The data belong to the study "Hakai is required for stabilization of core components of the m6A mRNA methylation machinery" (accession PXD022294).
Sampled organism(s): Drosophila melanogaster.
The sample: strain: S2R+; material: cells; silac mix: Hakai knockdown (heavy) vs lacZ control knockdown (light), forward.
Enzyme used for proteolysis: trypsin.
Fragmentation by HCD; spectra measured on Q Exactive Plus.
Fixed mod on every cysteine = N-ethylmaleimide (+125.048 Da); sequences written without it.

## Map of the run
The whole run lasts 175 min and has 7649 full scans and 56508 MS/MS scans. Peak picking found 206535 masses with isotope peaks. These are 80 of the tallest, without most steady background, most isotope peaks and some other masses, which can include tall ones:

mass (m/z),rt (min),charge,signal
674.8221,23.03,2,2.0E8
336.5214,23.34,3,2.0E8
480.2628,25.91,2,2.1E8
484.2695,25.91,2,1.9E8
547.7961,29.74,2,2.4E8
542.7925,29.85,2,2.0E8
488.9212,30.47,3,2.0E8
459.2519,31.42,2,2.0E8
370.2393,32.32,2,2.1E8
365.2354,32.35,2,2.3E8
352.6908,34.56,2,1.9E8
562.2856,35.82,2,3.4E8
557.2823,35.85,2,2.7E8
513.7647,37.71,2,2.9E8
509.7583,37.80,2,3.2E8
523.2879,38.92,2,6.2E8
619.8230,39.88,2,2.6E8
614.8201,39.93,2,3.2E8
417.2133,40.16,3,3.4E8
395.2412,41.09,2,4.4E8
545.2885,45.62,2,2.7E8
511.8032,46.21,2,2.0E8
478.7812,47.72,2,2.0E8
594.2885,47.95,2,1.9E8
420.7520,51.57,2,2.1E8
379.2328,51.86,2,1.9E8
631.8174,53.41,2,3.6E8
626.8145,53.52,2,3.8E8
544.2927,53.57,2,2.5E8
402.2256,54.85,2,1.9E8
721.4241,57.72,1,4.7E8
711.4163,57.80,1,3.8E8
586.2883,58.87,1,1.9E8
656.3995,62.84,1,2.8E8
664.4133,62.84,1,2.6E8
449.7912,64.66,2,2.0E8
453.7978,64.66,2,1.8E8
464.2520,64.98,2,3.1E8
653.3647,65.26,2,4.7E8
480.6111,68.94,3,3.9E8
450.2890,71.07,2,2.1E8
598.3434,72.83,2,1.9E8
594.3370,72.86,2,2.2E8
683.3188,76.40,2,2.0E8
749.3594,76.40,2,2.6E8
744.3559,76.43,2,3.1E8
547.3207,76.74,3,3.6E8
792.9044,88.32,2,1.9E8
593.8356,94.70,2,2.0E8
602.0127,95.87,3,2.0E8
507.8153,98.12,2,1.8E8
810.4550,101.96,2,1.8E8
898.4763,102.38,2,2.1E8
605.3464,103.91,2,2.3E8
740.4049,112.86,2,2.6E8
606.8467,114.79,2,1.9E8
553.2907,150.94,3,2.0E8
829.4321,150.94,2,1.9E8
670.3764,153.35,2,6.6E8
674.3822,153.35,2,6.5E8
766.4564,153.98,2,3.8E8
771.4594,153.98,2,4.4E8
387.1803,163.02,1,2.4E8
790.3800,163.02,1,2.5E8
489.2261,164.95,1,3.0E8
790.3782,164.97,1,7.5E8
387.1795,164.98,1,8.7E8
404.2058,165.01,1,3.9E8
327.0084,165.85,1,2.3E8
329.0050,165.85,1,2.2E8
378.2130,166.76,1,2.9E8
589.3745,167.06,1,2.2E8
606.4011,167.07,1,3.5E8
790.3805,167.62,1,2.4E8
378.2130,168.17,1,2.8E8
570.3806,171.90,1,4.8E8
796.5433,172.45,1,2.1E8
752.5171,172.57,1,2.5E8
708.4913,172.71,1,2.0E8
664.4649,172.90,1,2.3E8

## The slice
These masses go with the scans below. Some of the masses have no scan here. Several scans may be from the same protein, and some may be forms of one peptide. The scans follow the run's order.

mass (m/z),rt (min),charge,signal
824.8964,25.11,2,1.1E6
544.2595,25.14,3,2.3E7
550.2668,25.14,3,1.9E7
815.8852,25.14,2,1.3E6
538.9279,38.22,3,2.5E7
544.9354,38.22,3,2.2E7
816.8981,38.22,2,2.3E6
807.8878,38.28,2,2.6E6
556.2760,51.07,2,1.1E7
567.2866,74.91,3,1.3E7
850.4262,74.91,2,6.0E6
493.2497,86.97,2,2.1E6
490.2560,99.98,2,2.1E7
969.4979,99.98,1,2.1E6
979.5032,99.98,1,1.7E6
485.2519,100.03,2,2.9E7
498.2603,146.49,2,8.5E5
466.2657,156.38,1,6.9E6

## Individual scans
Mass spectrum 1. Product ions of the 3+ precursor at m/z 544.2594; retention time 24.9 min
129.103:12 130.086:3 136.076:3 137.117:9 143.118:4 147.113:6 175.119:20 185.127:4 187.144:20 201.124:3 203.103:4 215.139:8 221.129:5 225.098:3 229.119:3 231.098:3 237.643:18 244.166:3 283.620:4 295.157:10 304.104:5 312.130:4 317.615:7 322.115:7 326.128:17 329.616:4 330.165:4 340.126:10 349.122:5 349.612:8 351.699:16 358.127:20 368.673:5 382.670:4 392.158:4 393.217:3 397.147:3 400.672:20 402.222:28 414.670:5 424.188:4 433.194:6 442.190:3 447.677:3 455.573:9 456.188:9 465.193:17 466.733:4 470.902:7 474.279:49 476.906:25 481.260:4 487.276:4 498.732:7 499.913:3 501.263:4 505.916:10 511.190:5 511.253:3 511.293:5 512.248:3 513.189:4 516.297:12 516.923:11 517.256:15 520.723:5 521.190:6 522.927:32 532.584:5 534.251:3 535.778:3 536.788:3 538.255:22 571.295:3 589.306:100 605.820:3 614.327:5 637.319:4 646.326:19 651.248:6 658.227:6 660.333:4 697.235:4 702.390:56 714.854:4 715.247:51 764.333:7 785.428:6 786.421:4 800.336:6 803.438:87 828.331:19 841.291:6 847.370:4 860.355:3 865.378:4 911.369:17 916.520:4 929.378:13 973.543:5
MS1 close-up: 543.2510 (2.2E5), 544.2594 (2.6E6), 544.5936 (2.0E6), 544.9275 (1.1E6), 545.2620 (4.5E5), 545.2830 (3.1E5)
Peak annotations: 175.119: y1+ +R | 474.279: y4+ +GNK | 237.643: y4++ | 589.306: y5+ +D | 295.157: y5++ | 702.390: y6+ +I | 351.699: y6++ | 803.438: y7+ +T | 402.222: y7++ | 916.520: y8+ +L | 973.543: y9+ +G | 487.276: y9++ | 646.326: y12++ +GNM(ox) | 714.854: y13++ +H | 476.906: y13+++ | 505.916: y14+++ +S | 340.126: b3+ +DSH | 397.147: b4+ +G | 511.190: b5+ +N | 658.227: b6+ +M(ox) | 329.616: b6++ | 715.247: b7+ +G | 358.127: b7++ | 828.331: b8+ +L | 414.670: b8++ | 929.378: b9+ +T | 465.193: b9++ | 571.295: y5-H2O+ | 785.428: y7-H2O+ | 393.217: y7-H2O++ | 614.327: y12-CH4SO++ | 637.319: y12-H2O++ | 322.115: b3-H2O+ | 651.248: b7-CH4SO+ | 697.235: b7-H2O+ | 349.122: b7-H2O++ | 349.612: b7-NH3++ | 764.333: b8-CH4SO+ | 865.378: b9-CH4SO+ | 911.369: b9-H2O+ | 456.188: b9-H2O++ | 312.130: a3+ | 800.336: a8+ | 522.927: prec-CH4SO+++ | 538.255: prec-H2O+++ | 187.144: int. LT-CO | 201.124: int. ID-CO | 215.139: int. LT | 225.098: int. SH | 229.119: int. ID | 330.165: int. TID
Suggested sequence: DSHGNM(ox)GLTIDGNKR
Match probability: 99%
Other possibilities: n/a
Source protein: Regulator of chromosome condensation (Rcc1, P25171)

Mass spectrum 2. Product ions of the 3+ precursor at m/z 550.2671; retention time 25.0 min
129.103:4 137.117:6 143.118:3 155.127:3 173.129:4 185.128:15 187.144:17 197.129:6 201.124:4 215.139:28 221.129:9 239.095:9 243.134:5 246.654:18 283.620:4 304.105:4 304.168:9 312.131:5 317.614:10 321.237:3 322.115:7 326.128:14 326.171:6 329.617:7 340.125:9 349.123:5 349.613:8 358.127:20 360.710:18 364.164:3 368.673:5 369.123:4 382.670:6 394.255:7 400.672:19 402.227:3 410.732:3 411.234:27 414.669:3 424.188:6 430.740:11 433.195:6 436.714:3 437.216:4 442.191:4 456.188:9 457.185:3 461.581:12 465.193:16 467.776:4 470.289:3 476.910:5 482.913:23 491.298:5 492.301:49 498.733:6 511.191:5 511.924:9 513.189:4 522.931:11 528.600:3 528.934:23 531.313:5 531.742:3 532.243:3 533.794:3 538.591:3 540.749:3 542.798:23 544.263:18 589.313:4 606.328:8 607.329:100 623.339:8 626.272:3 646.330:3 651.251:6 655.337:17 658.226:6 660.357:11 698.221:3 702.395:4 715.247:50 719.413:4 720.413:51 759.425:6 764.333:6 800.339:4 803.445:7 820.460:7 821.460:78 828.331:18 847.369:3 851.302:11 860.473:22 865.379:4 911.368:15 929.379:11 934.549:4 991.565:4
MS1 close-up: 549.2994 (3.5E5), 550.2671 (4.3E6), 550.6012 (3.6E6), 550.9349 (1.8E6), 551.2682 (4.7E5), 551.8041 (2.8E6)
Relative to scan 1, this peptide measures about 18.02 Da heavier. The peaks in common include scan 1's b6+, b6++, b7+, b7++, b8+, b8++, b9+ and b9++. Moved by the same mass, divided by the ion's charge: scan 1's y4+ to 492.301, y4++ to 246.654, y5+ to 607.329, y5++ to 304.168, y6+ to 720.413.
Peak annotations: 185.128: y1+ +R(+10) | 321.237: y2+ +K(+8) | 492.301: y4+ +GN | 246.654: y4++ | 607.329: y5+ +D | 304.168: y5++ | 720.413: y6+ +I | 360.710: y6++ | 821.460: y7+ +T | 411.234: y7++ | 934.549: y8+ +L | 467.776: y8++ | 991.565: y9+ +G | 655.337: y12++ +GNM(ox) | 482.913: y13+++ +H | 511.924: y14+++ +S | 340.125: b3+ +DSH | 511.191: b5+ +GN | 658.226: b6+ +M(ox) | 329.617: b6++ | 715.247: b7+ +G | 358.127: b7++ | 828.331: b8+ +L | 414.669: b8++ | 929.379: b9+ +T | 465.193: b9++ | 589.313: y5-H2O+ | 702.395: y6-H2O+ | 803.445: y7-H2O+ | 402.227: y7-H2O++ | 623.339: y12-CH4SO++ | 646.330: y12-H2O++ | 322.115: b3-H2O+ | 651.251: b7-CH4SO+ | 698.221: b7-NH3+ | 349.123: b7-H2O++ | 349.613: b7-NH3++ | 764.333: b8-CH4SO+ | 865.379: b9-CH4SO+ | 911.368: b9-H2O+ | 456.188: b9-H2O++ | 312.131: a3+ | 800.339: a8+ | 528.934: prec-CH4SO+++ | 544.263: prec-H2O+++ | 187.144: int. LT-CO | 197.129: int. LT-H2O | 215.139: int. LT
Suggested sequence: DSHGNM(ox)GLTIDGNK(+8)R(+10)
Match probability: 99%
Other possibilities: n/a
Source protein: Regulator of chromosome condensation (Rcc1, P25171)

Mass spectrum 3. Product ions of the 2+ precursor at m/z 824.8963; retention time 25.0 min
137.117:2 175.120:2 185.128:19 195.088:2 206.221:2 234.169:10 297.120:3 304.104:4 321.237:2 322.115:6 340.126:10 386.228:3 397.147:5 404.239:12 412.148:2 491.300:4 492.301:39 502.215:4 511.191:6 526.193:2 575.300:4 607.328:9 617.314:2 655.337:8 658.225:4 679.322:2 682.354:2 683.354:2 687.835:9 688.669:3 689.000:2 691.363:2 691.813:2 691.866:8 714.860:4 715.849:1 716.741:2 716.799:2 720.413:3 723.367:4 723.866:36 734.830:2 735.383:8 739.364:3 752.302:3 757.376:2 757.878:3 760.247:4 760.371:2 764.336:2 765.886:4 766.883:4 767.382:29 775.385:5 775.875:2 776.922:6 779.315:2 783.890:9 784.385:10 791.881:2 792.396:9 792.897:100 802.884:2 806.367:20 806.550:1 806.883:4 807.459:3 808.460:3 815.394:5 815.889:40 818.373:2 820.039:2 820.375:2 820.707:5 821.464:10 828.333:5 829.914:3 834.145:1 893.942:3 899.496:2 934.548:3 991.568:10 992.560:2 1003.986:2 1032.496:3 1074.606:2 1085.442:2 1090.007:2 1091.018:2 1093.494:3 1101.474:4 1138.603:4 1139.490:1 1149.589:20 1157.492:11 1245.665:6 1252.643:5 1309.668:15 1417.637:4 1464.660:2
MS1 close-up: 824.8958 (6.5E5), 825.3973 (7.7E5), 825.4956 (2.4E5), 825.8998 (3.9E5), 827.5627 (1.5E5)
Same neutral mass as scan 2, in a different charge state and at about the same time. Recurring here: scan 2's y2+, y4+, y5+, y6+, y7+, y8+, y9+ and y12++.
Peak annotations: 185.128: y1+ +R(+10) | 321.237: y2+ +K(+8) | 492.301: y4+ +GN | 607.328: y5+ +D | 720.413: y6+ +I | 821.464: y7+ +T | 934.548: y8+ +L | 991.568: y9+ +G | 1138.603: y10+ +M(ox) | 1252.643: y11+ +N | 1309.668: y12+ +G | 655.337: y12++ | 723.866: y13++ +H | 767.382: y14++ +S | 340.126: b3+ +DSH | 397.147: b4+ +G | 511.191: b5+ +N | 658.225: b6+ +M(ox) | 828.333: b8+ +GL | 1157.492: b11+ +TID | 1464.660: b14+ +GNK(+8) | 1074.606: y10-CH4SO+ | 1245.665: y12-CH4SO+ | 691.866: y13-CH4SO++ | 714.860: y13-H2O++ | 735.383: y14-CH4SO++ | 322.115: b3-H2O+ | 764.336: b8-CH4SO+ | 1093.494: b11-CH4SO+ | 1139.490: b11-H2O+ | 792.897: prec-CH4SO++ | 815.889: prec-H2O++ | 195.088: int. HG
Suggested sequence: DSHGNM(ox)GLTIDGNK(+8)R(+10)
Match probability: 99%
Other possibilities: n/a
Source protein: Regulator of chromosome condensation (Rcc1, P25171)

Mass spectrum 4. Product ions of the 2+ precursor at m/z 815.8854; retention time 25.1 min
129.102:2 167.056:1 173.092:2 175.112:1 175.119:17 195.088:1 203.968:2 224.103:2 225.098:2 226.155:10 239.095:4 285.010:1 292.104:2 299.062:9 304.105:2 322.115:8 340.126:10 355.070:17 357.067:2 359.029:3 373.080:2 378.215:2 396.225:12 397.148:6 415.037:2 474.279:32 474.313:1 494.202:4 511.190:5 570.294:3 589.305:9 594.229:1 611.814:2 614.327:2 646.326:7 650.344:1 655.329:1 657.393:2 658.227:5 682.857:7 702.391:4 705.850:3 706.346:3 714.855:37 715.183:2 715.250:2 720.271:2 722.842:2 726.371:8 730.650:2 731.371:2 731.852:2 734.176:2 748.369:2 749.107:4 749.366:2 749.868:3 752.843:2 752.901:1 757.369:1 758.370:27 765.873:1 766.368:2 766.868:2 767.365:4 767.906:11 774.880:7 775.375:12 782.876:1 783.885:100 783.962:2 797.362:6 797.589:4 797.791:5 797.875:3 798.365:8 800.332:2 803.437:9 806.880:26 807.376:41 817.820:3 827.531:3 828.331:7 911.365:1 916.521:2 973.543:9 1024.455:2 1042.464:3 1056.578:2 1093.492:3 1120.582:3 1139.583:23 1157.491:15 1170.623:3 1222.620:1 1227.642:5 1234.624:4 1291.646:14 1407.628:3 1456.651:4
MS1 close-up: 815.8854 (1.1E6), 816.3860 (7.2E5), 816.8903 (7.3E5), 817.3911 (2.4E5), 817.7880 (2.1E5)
The same neutral mass as scan 1, at another charge and at about the same time. Recurring here: that scan's y4+, y5+, y6+, y7+, y8+, y9+, y12++ and y13++.
Peak annotations: 175.119: y1+ +R | 474.279: y4+ +GNK | 589.305: y5+ +D | 702.391: y6+ +I | 803.437: y7+ +T | 916.521: y8+ +L | 973.543: y9+ +G | 1120.582: y10+ +M(ox) | 1234.624: y11+ +N | 1291.646: y12+ +G | 646.326: y12++ | 714.855: y13++ +H | 758.370: y14++ +S | 340.126: b3+ +DSH | 397.148: b4+ +G | 511.190: b5+ +N | 658.227: b6+ +M(ox) | 715.250: b7+ +G | 828.331: b8+ +L | 1042.464: b10+ +TI | 1157.491: b11+ +D | 1456.651: b14+ +GNK | 1056.578: y10-CH4SO+ | 1170.623: y11-CH4SO+ | 1227.642: y12-CH4SO+ | 614.327: y12-CH4SO++ | 682.857: y13-CH4SO++ | 705.850: y13-H2O++ | 706.346: y13-NH3++ | 726.371: y14-CH4SO++ | 749.366: y14-H2O++ | 322.115: b3-H2O+ | 594.229: b6-CH4SO+ | 911.365: b9-H2O+ | 1024.455: b10-H2O+ | 1093.492: b11-CH4SO+ | 800.332: a8+ | 783.885: prec-CH4SO++ | 806.880: prec-H2O++ | 807.376: prec-NH3++ | 195.088: int. HG | 225.098: int. SH | 749.868: y14-H2O++ iso1
Suggested sequence: DSHGNM(ox)GLTIDGNKR
Match probability: 99%
Other possibilities: n/a
Source protein: Regulator of chromosome condensation (Rcc1, P25171)

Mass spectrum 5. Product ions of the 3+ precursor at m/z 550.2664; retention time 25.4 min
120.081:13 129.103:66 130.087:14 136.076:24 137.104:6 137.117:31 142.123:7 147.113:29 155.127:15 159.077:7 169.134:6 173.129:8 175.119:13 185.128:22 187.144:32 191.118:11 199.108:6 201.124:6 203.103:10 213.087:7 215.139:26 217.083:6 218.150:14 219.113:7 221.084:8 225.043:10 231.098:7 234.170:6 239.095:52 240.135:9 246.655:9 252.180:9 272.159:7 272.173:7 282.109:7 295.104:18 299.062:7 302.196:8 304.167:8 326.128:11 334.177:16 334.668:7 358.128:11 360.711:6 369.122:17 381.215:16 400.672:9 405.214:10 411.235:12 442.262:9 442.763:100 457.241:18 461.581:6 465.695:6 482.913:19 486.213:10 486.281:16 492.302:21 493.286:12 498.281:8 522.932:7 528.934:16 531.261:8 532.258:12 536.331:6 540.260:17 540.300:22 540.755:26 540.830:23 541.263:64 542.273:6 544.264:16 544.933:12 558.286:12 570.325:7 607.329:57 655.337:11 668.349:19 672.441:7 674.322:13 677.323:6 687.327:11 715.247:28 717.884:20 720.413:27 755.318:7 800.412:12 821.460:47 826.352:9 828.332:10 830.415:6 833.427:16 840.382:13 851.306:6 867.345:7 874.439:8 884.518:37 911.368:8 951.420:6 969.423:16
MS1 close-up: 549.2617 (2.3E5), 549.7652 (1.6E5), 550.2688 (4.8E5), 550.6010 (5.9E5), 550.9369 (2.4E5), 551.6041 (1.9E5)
The same neutral mass as scan 3, at another charge and at about the same time. Recurring here: scan 3's b8+, y1+, y4+, y5+, y6+, y7+ and y12++.
Peak annotations: 185.128: y1+ +R(+10) | 492.302: y4+ +GNK(+8) | 246.655: y4++ | 607.329: y5+ +D | 304.167: y5++ | 720.413: y6+ +I | 360.711: y6++ | 821.460: y7+ +T | 411.235: y7++ | 655.337: y12++ | 482.913: y13+++ +H | 715.247: b7+ | 358.128: b7++ | 828.332: b8+ +L | 911.368: b9-H2O+ | 528.934: prec-CH4SO+++ | 544.264: prec-H2O+++
Suggested sequence: DSHGNM(ox)GLTIDGNK(+8)R(+10)
Match probability: 99%
Other possibilities: n/a
Source protein: Regulator of chromosome condensation (Rcc1, P25171)

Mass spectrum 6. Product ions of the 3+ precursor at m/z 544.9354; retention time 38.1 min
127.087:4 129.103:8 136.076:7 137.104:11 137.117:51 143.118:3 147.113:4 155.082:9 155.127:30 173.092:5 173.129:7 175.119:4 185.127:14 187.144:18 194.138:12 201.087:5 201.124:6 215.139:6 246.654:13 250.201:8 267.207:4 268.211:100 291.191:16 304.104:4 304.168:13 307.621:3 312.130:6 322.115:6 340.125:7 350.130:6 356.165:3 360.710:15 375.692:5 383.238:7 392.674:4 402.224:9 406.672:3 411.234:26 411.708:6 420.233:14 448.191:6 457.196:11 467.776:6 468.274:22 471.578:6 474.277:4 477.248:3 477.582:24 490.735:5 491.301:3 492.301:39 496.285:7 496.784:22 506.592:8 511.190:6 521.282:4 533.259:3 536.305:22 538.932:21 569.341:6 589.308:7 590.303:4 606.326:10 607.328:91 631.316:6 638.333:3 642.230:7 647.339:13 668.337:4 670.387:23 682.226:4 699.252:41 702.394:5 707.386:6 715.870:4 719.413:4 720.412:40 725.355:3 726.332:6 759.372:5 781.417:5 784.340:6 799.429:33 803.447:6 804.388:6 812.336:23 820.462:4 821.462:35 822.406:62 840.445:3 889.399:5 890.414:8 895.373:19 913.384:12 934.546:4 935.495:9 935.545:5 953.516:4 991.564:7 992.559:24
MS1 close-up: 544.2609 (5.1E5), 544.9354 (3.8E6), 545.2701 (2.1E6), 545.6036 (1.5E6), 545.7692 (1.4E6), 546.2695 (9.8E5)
Relative to scan 5, this peptide measures about 15.99 Da lighter. The peaks in common include that scan's y4+, y4++, y5+, y5++, y6+, y6++, y7+ and y7++. Moved by the same mass, divided by the ion's charge: that scan's b7+ to 699.252, b7++ to 350.130, b8+ to 812.336, y12++ to 647.339, y13+++ to 477.582.
Peak annotations: 185.127: y1+ +R(+10) | 492.301: y4+ +GNK(+8) | 246.654: y4++ | 607.328: y5+ +D | 304.168: y5++ | 720.412: y6+ +I | 360.710: y6++ | 821.462: y7+ +T | 411.234: y7++ | 934.546: y8+ +L | 467.776: y8++ | 991.564: y9+ +G | 496.285: y9++ | 647.339: y12++ +GNM | 715.870: y13++ +H | 477.582: y13+++ | 506.592: y14+++ +S | 340.125: b3+ +DSH | 511.190: b5+ +GN | 642.230: b6+ +M | 699.252: b7+ +G | 350.130: b7++ | 812.336: b8+ +L | 406.672: b8++ | 913.384: b9+ +T | 457.196: b9++ | 590.303: y5-NH3+ | 803.447: y7-H2O+ | 402.224: y7-H2O++ | 638.333: y12-H2O++ | 322.115: b3-H2O+ | 682.226: b7-NH3+ | 895.373: b9-H2O+ | 448.191: b9-H2O++ | 312.130: a3+ | 784.340: a8+ | 538.932: prec-H2O+++ | 187.144: int. LT-CO | 215.139: int. LT
Suggested sequence: DSHGNMGLTIDGNK(+8)R(+10)
Match probability: 99%
Other possibilities: n/a
Source protein: Regulator of chromosome condensation (Rcc1, P25171)

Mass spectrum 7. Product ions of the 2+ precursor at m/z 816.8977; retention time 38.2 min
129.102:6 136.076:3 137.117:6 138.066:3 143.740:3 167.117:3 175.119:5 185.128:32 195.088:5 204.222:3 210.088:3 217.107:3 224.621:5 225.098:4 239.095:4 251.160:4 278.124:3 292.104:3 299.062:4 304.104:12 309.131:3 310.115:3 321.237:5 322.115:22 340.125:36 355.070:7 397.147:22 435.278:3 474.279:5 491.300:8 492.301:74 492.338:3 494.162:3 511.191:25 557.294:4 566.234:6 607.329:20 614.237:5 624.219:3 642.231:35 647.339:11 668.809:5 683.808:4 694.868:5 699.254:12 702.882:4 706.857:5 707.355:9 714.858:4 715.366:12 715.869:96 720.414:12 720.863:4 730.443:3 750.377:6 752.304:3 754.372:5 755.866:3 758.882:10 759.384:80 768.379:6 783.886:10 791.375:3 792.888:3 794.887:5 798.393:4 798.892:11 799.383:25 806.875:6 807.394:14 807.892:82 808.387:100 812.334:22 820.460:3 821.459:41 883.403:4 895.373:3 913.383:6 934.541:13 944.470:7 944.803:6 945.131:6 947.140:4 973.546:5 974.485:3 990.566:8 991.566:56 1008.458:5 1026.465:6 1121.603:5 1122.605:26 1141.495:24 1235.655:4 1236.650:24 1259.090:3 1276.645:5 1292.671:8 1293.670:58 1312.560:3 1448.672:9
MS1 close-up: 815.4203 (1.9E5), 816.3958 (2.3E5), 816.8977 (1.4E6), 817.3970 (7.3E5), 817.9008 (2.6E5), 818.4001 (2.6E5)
The same neutral mass as scan 6, at another charge and at about the same time. The peaks in common include that scan's y4+, y5+, y6+, y7+, y8+, y9+, y12++ and y13++.
Peak annotations: 185.128: y1+ +R(+10) | 321.237: y2+ +K(+8) | 435.278: y3+ +N | 492.301: y4+ +G | 607.329: y5+ +D | 720.414: y6+ +I | 821.459: y7+ +T | 934.541: y8+ +L | 991.566: y9+ +G | 1122.605: y10+ +M | 1236.650: y11+ +N | 1293.670: y12+ +G | 647.339: y12++ | 715.869: y13++ +H | 759.384: y14++ +S | 340.125: b3+ +DSH | 397.147: b4+ +G | 511.191: b5+ +N | 642.231: b6+ +M | 699.254: b7+ +G | 812.334: b8+ +L | 913.383: b9+ +T | 1026.465: b10+ +I | 1141.495: b11+ +D | 1312.560: b13+ +GN | 1448.672: b14+ +K(+8) | 167.117: y1-H2O+ | 973.546: y9-H2O+ | 1276.645: y12-NH3+ | 706.857: y13-H2O++ | 707.355: y13-NH3++ | 750.377: y14-H2O++ | 322.115: b3-H2O+ | 494.162: b5-NH3+ | 624.219: b6-H2O+ | 895.373: b9-H2O+ | 1008.458: b10-H2O+ | 614.237: a6+ | 807.892: prec-H2O++ | 808.387: prec-NH3++ | 195.088: int. HG | 225.098: int. SH | 251.160: int. NK(+8) | 309.131: int. HGN
Suggested sequence: DSHGNMGLTIDGNK(+8)R(+10)
Match probability: 99%
Other possibilities: n/a
Source protein: Regulator of chromosome condensation (Rcc1, P25171)

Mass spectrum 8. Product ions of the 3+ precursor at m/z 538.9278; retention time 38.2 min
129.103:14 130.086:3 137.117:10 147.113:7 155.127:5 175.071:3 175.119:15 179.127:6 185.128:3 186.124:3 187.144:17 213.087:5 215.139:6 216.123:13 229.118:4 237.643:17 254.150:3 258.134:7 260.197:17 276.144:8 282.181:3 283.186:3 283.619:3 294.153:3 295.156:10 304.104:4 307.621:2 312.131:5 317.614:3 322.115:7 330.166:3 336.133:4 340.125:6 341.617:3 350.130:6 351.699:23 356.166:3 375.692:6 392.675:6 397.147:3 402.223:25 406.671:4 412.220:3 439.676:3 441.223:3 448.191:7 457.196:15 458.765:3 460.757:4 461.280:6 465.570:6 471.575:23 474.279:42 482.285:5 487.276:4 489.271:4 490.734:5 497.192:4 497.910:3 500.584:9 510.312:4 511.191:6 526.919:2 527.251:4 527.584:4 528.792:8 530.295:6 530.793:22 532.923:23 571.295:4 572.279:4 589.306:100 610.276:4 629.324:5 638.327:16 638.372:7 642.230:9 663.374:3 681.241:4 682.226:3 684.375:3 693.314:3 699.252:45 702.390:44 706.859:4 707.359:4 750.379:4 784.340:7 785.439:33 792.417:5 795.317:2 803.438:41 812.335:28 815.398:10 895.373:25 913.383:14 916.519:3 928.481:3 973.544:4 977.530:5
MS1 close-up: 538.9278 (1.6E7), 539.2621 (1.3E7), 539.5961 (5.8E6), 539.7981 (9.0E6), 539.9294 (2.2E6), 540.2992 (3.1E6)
Compared with scan 4, this peptide measures about 15.99 Da lighter. The peaks in common include scan 4's b5+, y1+, y4+, y5+, y6+, y7+, y8+ and y9+. Moved by the same mass, divided by the ion's charge: scan 4's b6+ to 642.230, b7+ to 699.252, b8+ to 812.335, y12++ to 638.327, y13++ to 706.859.
Peak annotations: 175.119: y1+ +R | 474.279: y4+ +GNK | 237.643: y4++ | 589.306: y5+ +D | 295.156: y5++ | 702.390: y6+ +I | 351.699: y6++ | 803.438: y7+ +T | 402.223: y7++ | 916.519: y8+ +L | 458.765: y8++ | 973.544: y9+ +G | 487.276: y9++ | 638.327: y12++ +GNM | 706.859: y13++ +H | 471.575: y13+++ | 750.379: y14++ +S | 500.584: y14+++ | 340.125: b3+ +DSH | 397.147: b4+ +G | 511.191: b5+ +N | 642.230: b6+ +M | 699.252: b7+ +G | 350.130: b7++ | 812.335: b8+ +L | 406.671: b8++ | 913.383: b9+ +T | 457.196: b9++ | 571.295: y5-H2O+ | 572.279: y5-NH3+ | 684.375: y6-H2O+ | 629.324: y12-H2O++ | 322.115: b3-H2O+ | 681.241: b7-H2O+ | 682.226: b7-NH3+ | 341.617: b7-NH3++ | 795.317: b8-NH3+ | 895.373: b9-H2O+ | 448.191: b9-H2O++ | 175.071: a2+ | 312.131: a3+ | 784.340: a8+ | 532.923: prec-H2O+++ | 187.144: int. LT-CO | 215.139: int. LT | 229.118: int. ID | 330.166: int. TID | 707.359: y13++ iso1
Suggested sequence: DSHGNMGLTIDGNKR
Match probability: 99%
Other possibilities: n/a
Source protein: Regulator of chromosome condensation (Rcc1, P25171)

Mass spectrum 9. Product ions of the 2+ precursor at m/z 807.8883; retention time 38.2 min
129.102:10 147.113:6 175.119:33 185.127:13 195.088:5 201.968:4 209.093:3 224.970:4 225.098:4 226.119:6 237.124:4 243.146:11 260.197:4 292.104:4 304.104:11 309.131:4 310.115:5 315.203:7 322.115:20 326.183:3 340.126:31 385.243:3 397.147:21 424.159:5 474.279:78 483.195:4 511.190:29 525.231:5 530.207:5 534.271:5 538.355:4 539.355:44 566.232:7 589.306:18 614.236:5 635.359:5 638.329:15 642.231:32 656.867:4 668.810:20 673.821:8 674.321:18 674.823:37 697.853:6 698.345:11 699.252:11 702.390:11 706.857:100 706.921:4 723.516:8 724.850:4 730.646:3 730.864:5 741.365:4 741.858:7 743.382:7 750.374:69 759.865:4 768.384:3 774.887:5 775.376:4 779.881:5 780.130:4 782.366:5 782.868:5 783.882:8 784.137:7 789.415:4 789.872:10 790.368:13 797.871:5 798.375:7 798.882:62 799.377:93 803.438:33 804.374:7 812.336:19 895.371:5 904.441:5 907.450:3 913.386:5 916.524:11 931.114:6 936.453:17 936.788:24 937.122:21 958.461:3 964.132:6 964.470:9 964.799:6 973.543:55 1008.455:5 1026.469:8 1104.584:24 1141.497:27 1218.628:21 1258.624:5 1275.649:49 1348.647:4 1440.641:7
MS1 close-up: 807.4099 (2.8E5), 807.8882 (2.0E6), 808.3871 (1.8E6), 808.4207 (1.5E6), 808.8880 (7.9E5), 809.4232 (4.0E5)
Same neutral mass as scan 8, at another charge and at about the same time. Recurring here: scan 8's y5+, y6+, y7+, y8+, y9+, y12++, y13++ and y14++.
Peak annotations: 175.119: y1+ +R | 474.279: y4+ +GNK | 589.306: y5+ +D | 702.390: y6+ +I | 803.438: y7+ +T | 916.524: y8+ +L | 973.543: y9+ +G | 1104.584: y10+ +M | 1218.628: y11+ +N | 1275.649: y12+ +G | 638.329: y12++ | 706.857: y13++ +H | 750.374: y14++ +S | 340.126: b3+ +DSH | 397.147: b4+ +G | 511.190: b5+ +N | 642.231: b6+ +M | 699.252: b7+ +G | 812.336: b8+ +L | 913.386: b9+ +T | 1026.469: b10+ +I | 1141.497: b11+ +D | 1258.624: y12-NH3+ | 697.853: y13-H2O++ | 698.345: y13-NH3++ | 741.365: y14-H2O++ | 741.858: y14-NH3++ | 322.115: b3-H2O+ | 895.371: b9-H2O+ | 1008.455: b10-H2O+ | 483.195: a5+ | 614.236: a6+ | 798.882: prec-H2O++ | 799.377: prec-NH3++ | 195.088: int. HG | 225.098: int. SH | 243.146: int. NK | 309.131: int. HGN | 385.243: int. GLTI
Suggested sequence: DSHGNMGLTIDGNKR
Match probability: 99%
Other possibilities: n/a
Source protein: Regulator of chromosome condensation (Rcc1, P25171)

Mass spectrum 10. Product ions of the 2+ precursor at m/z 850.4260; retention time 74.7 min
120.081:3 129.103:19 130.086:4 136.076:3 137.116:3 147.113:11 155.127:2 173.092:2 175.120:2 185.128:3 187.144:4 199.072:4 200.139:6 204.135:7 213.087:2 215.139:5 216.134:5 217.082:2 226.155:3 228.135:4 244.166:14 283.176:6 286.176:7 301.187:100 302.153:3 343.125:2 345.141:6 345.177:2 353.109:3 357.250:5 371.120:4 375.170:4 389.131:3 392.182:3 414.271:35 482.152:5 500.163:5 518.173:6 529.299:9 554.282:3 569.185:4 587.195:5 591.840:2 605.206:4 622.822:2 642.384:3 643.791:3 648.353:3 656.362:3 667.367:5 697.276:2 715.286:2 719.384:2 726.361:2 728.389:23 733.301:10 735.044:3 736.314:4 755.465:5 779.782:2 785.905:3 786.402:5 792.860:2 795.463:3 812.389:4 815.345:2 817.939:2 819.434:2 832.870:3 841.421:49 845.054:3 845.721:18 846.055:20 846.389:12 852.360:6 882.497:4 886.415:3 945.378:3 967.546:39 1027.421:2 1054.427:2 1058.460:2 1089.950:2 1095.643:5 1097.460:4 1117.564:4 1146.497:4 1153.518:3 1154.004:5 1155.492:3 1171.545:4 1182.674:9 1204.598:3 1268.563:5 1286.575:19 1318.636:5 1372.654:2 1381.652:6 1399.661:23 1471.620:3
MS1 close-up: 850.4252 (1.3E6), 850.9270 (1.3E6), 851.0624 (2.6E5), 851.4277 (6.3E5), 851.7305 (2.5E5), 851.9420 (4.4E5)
Peak annotations: 147.113: y1+ +K | 204.135: y2+ +G | 301.187: y3+ +P | 414.271: y4+ +L | 529.299: y5+ +D | 642.384: y6+ +I | 755.465: y7+ +L | 967.546: y9+ +PD | 1095.643: y10+ +K | 1182.674: y11+ +S | 591.840: y11++ | 656.362: y12++ +E | 728.389: y14++ +GS | 785.905: y15++ +D | 389.131: b4+ | 518.173: b5+ +E | 605.206: b6+ +S | 733.301: b7+ +K | 945.378: b9+ +PD | 1058.460: b10+ +L | 1171.545: b11+ +I | 1286.575: b12+ +D | 643.791: b12++ | 1399.661: b13+ +L | 129.103: y1-H2O+ | 130.086: y1-NH3+ | 283.176: y3-H2O+ | 719.384: y14-H2O++ | 371.120: b4-H2O+ | 500.163: b5-H2O+ | 587.195: b6-H2O+ | 715.286: b7-H2O+ | 1268.563: b12-H2O+ | 1381.652: b13-H2O+ | 217.082: a2+ | 841.421: prec-H2O++ | 213.087: int. PD | 216.134: int. SK | 226.155: int. KP | 345.177: int. ESK | 554.282: int. PDLID | 667.367: int. PDLIDL | 786.402: y15++ iso1
Suggested sequence: EDGSESKPDLIDLPGK
Match probability: 99%
Other possibilities: n/a
Source protein: Regulator of chromosome condensation (Rcc1, P25171)

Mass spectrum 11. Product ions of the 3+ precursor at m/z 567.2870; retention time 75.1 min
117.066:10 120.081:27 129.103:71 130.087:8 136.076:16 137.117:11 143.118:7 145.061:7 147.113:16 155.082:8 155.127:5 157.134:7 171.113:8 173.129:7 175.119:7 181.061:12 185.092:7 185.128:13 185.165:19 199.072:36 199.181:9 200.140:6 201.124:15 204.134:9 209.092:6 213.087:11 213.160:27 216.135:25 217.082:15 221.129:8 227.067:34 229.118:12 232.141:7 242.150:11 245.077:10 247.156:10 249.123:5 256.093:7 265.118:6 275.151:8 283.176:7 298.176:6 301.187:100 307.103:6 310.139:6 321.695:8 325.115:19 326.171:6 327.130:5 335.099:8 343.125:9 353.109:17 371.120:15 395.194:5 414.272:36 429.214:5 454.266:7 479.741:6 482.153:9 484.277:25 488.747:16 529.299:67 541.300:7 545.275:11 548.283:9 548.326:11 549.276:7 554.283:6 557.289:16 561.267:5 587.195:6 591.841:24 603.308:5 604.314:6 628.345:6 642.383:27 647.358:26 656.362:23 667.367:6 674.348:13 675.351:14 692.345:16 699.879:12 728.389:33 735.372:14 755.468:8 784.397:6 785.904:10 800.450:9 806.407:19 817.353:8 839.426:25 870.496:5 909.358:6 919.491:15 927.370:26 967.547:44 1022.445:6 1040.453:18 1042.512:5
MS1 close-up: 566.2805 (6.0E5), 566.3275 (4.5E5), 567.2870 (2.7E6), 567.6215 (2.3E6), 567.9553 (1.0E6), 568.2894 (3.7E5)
The same neutral mass as scan 10, at another charge and at about the same time. Recurring here: that scan's y5+, y6+, y7+, y9+, y11++, y12++, y14++ and y15++.
Peak annotations: 147.113: y1+ +K | 204.134: y2+ +G | 301.187: y3+ +P | 414.272: y4+ +L | 529.299: y5+ +D | 642.383: y6+ +I | 321.695: y6++ | 755.468: y7+ +L | 870.496: y8+ +D | 967.547: y9+ +P | 484.277: y9++ | 548.326: y10++ +K | 591.841: y11++ +S | 656.362: y12++ +E | 699.879: y13++ +S | 728.389: y14++ +G | 785.904: y15++ +D | 245.077: b2+ +ED | 129.103: y1-H2O+ | 130.087: y1-NH3+ | 283.176: y3-H2O+ | 647.358: y12-H2O++ | 227.067: b2-H2O+ | 371.120: b4-H2O+ | 587.195: b6-H2O+ | 927.370: b9-H2O+ | 1040.453: b10-H2O+ | 217.082: a2+ | 117.066: int. GS-CO | 145.061: int. GS | 155.082: int. PG | 185.092: int. PD-CO | 201.124: int. DL-CO | 213.087: int. PD | 216.135: int. SK | 229.118: int. DL | 326.171: int. PDL | 454.266: int. KPDL | 554.283: int. PDLID | 667.367: int. PDLIDL
Suggested sequence: EDGSESKPDLIDLPGK
Match probability: 99%
Other possibilities: n/a
Source protein: Regulator of chromosome condensation (Rcc1, P25171)

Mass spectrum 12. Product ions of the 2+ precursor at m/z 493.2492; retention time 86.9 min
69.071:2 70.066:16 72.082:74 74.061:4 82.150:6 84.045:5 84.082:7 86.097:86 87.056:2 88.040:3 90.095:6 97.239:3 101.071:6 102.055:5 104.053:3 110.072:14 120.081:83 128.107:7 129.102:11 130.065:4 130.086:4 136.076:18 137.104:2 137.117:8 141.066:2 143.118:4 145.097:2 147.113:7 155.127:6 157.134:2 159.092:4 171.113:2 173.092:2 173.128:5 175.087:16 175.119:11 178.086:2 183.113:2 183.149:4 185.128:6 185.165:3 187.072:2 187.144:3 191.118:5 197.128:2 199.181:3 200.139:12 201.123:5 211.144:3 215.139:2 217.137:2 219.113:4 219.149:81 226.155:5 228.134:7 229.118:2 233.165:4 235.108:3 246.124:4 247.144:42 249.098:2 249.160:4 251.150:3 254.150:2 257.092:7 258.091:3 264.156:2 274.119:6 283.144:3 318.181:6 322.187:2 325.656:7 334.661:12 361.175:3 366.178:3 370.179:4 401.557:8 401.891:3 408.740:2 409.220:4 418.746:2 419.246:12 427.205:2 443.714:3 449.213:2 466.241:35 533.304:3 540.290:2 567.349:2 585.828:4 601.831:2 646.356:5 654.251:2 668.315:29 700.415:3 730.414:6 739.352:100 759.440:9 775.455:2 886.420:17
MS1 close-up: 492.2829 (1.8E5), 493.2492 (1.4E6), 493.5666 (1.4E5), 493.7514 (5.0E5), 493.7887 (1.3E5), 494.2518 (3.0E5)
Peak annotations: 175.119: y1+ +R | 322.187: y2+ +F | 409.220: y3+ +S | 466.241: y4+ +G | 668.315: y5+ +W(ox) | 334.661: y5++ | 739.352: y6+ +A | 370.179: y6++ | 886.420: y7+ +F | 443.714: y7++ | 247.144: b2+ +VF | 318.181: b3+ +A | 449.213: y4-NH3+ | 325.656: y5-H2O++ | 361.175: y6-H2O++ | 219.149: a2+ | 191.118: int. FA-CO | 219.113: int. FA | 235.108: int. SF | 246.124: int. AW(ox)-CO | 274.119: int. AW(ox) | 72.082: V immonium | 120.081: F immonium | 159.092: W immonium
Suggested sequence: VFAW(ox)GSFR
Match probability: 90%
Other possibilities: n/a
Source protein: Regulator of chromosome condensation (Rcc1, P25171)

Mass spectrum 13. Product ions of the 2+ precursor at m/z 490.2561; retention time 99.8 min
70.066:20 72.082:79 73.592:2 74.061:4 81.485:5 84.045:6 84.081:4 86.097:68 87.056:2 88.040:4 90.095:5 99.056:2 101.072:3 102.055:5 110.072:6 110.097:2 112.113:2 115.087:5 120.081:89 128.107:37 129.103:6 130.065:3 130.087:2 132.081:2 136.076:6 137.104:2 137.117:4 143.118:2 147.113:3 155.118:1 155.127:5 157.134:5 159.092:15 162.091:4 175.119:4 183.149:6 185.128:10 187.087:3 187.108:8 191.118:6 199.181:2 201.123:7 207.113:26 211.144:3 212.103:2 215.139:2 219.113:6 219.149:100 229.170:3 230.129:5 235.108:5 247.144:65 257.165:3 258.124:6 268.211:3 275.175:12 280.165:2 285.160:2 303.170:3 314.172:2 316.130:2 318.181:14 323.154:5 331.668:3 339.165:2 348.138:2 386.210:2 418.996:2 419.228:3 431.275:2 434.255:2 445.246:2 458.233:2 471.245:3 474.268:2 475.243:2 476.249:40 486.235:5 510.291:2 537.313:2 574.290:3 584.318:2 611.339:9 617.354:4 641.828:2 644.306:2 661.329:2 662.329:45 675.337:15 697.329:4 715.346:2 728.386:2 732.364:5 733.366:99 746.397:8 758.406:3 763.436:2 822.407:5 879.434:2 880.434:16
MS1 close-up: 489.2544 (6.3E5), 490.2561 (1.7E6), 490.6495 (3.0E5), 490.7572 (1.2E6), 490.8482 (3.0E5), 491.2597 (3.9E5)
Relative to scan 12, the neutral mass is about 5.99 Da lighter. The peaks in common include scan 12's b2+ and b3+. Shifted by that mass, divided by the ion's charge: scan 12's y5+ to 662.329, y5++ to 331.668, y6+ to 733.366, y7+ to 880.434.
Peak annotations: 185.128: y1+ +R(+10) | 419.228: y3+ +SF | 476.249: y4+ +G | 662.329: y5+ +W | 331.668: y5++ | 733.366: y6+ +A | 880.434: y7+ +F | 247.144: b2+ +VF | 318.181: b3+ +A | 323.154: y5-NH3++ | 219.149: a2+ | 191.118: int. FA-CO | 207.113: int. SF-CO | 219.113: int. FA | 230.129: int. AW-CO | 235.108: int. SF | 258.124: int. AW | 72.082: V immonium | 120.081: F immonium | 159.092: W immonium
Suggested sequence: VFAWGSFR(+10)
Match probability: 99%
Other possibilities: n/a
Source protein: Regulator of chromosome condensation (Rcc1, P25171)

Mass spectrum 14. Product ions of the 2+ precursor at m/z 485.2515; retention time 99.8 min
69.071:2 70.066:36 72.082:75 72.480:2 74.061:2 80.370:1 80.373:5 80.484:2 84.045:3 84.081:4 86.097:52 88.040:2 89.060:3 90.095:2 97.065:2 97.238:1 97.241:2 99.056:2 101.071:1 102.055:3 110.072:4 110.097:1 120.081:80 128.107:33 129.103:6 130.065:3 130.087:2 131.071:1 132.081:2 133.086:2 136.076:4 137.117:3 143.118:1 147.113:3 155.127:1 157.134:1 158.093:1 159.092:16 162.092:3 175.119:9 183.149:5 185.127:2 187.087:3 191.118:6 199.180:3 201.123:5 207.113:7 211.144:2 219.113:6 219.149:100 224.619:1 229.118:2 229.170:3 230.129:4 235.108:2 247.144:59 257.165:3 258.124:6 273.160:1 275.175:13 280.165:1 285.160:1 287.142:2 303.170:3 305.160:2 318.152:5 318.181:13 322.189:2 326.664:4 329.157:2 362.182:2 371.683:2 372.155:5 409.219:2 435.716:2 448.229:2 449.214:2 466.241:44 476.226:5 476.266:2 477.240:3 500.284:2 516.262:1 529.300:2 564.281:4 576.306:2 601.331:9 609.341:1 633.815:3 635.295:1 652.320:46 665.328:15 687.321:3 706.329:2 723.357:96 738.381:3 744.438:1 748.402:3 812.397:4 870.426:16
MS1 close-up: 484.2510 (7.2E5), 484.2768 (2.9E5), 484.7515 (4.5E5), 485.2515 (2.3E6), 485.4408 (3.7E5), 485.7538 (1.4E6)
Against scan 13, this peptide measures about 10.01 Da lighter. Shared peaks include that scan's b2+ and b3+. Moved by the same mass, divided by the ion's charge: that scan's y1+ to 175.119, y3+ to 409.219, y4+ to 466.241, y5+ to 652.320, y5++ to 326.664.
Peak annotations: 175.119: y1+ +R | 322.189: y2+ +F | 409.219: y3+ +S | 466.241: y4+ +G | 652.320: y5+ +W | 326.664: y5++ | 723.357: y6+ +A | 362.182: y6++ | 870.426: y7+ +F | 435.716: y7++ | 247.144: b2+ +VF | 318.181: b3+ +A | 158.093: y1-NH3+ | 305.160: y2-NH3+ | 448.229: y4-H2O+ | 449.214: y4-NH3+ | 224.619: y4-H2O++ | 635.295: y5-NH3+ | 318.152: y5-NH3++ | 706.329: y6-NH3+ | 219.149: a2+ | 191.118: int. FA-CO | 207.113: int. SF-CO | 219.113: int. FA | 230.129: int. AW-CO | 235.108: int. SF | 258.124: int. AW | 72.082: V immonium | 120.081: F immonium | 159.092: W immonium
Suggested sequence: VFAWGSFR
Match probability: 99%
Other possibilities: n/a
Source protein: Regulator of chromosome condensation (Rcc1, P25171)
Apparently also in the isolation window: GRDFPNIEDLDNWHGKPLGDK, charge 5, m/z 485.44; its peaks: 147.113: y1+ | 329.157: b3+ | 476.226: b4+ | 529.300: y5+ | 687.321: b6+

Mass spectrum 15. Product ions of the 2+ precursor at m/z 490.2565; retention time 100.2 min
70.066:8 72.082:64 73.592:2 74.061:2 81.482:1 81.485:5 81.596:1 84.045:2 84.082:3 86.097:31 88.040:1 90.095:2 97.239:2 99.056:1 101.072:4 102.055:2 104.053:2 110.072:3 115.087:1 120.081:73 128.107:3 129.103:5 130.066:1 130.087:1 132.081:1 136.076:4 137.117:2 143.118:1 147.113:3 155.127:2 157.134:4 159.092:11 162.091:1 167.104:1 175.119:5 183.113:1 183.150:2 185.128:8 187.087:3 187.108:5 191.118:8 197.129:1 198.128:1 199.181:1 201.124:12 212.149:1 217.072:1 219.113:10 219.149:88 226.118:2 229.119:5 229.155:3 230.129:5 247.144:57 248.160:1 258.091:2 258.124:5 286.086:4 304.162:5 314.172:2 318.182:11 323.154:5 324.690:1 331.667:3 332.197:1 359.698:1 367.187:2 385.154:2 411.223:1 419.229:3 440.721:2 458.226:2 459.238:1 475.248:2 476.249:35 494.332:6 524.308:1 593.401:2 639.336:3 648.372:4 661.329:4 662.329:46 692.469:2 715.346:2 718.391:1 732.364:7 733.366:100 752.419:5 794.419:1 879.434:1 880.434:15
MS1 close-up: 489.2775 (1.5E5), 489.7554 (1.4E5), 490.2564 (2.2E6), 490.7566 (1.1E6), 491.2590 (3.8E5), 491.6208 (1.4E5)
The same precursor as scan 13 and at about the same time. Recurring here: that scan's b3+, y1+, y3+, y4+, y5+, y5++, y6+ and y7+.
Peak annotations: 185.128: y1+ +R(+10) | 332.197: y2+ +F | 419.229: y3+ +S | 476.249: y4+ +G | 662.329: y5+ +W | 331.667: y5++ | 733.366: y6+ +A | 367.187: y6++ | 880.434: y7+ +F | 440.721: y7++ | 247.144: b2+ +VF | 318.182: b3+ +A | 323.154: y5-NH3++ | 219.149: a2+ | 191.118: int. FA-CO | 219.113: int. FA | 230.129: int. AW-CO | 258.124: int. AW | 72.082: V immonium | 120.081: F immonium | 159.092: W immonium
Suggested sequence: VFAWGSFR(+10)
Match probability: 99%
Other possibilities: n/a
Source protein: Regulator of chromosome condensation (Rcc1, P25171)

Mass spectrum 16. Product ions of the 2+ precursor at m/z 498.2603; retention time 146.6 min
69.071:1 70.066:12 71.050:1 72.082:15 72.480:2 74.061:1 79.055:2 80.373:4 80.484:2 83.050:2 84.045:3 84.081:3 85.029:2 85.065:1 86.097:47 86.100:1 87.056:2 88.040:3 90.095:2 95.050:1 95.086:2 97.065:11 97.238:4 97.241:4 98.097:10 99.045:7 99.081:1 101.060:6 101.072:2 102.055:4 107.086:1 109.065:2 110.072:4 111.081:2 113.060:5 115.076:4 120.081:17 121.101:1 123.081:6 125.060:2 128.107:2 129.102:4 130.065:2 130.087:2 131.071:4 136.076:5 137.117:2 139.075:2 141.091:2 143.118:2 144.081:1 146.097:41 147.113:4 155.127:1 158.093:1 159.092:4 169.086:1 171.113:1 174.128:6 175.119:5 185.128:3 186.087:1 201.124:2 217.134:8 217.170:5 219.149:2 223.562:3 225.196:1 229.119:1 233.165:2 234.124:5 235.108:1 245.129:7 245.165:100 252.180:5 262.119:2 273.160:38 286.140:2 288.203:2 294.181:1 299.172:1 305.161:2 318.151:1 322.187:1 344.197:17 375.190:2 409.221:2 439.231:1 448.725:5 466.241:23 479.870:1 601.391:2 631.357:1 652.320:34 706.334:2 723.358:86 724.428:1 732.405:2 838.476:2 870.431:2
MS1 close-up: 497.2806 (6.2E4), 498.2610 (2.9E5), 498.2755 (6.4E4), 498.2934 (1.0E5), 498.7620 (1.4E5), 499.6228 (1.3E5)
Against scan 14, the neutral mass is about 26.02 Da heavier. Recurring here: scan 14's y1+, y2+, y3+, y4+, y5+, y6+ and y7+. Moved by the same mass: scan 14's b2+ to 273.160, b3+ to 344.197.
Peak annotations: 175.119: y1+ +R | 322.187: y2+ +F | 409.221: y3+ +S | 466.241: y4+ +G | 652.320: y5+ +W | 723.358: y6+ +A | 870.431: y7+ +F | 273.160: b2+ +(+26)-VF | 344.197: b3+ +A | 158.093: y1-NH3+ | 305.161: y2-NH3+ | 318.151: y5-NH3++ | 706.334: y6-NH3+ | 98.097: a1+ | 245.165: a2+ | 235.108: int. SF | 72.082: V immonium | 120.081: F immonium | 159.092: W immonium
Suggested sequence: (+26)-VFAWGSFR
Match probability: 80%
Other possibilities: n/a
Source protein: Regulator of chromosome condensation (Rcc1, P25171), if the peptide is right

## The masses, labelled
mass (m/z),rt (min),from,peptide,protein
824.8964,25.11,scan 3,DSHGNM(ox)GLTIDGNK(+8)R(+10),Rcc1
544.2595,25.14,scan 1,DSHGNM(ox)GLTIDGNKR,Rcc1
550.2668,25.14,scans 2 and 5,DSHGNM(ox)GLTIDGNK(+8)R(+10),Rcc1
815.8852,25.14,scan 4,DSHGNM(ox)GLTIDGNKR,Rcc1
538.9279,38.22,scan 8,DSHGNMGLTIDGNKR,Rcc1
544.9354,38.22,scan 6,DSHGNMGLTIDGNK(+8)R(+10),Rcc1
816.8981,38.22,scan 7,DSHGNMGLTIDGNK(+8)R(+10),Rcc1
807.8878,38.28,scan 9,DSHGNMGLTIDGNKR,Rcc1
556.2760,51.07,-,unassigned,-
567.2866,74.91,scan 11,EDGSESKPDLIDLPGK,Rcc1
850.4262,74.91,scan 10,EDGSESKPDLIDLPGK,Rcc1
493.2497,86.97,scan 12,VFAW(ox)GSFR,Rcc1
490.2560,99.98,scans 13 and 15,VFAWGSFR(+10),Rcc1
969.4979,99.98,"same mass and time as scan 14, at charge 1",VFAWGSFR,Rcc1
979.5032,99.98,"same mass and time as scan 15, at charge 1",VFAWGSFR(+10),Rcc1
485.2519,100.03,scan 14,VFAWGSFR,Rcc1
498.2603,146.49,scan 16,(+26)-VFAWGSFR (uncertain),"Rcc1, if the peptide is right"
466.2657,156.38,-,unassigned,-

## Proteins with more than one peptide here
- Scans 1, 2, 3, 4, 5, 6, 7, 8, 9, 10, 11, 12, 13, 14 and 15: 3 peptides of Regulator of chromosome condensation (Rcc1, P25171). These scans cover residues 112-127 and 147-169 of its 547 residues. Scan 16 may belong here too.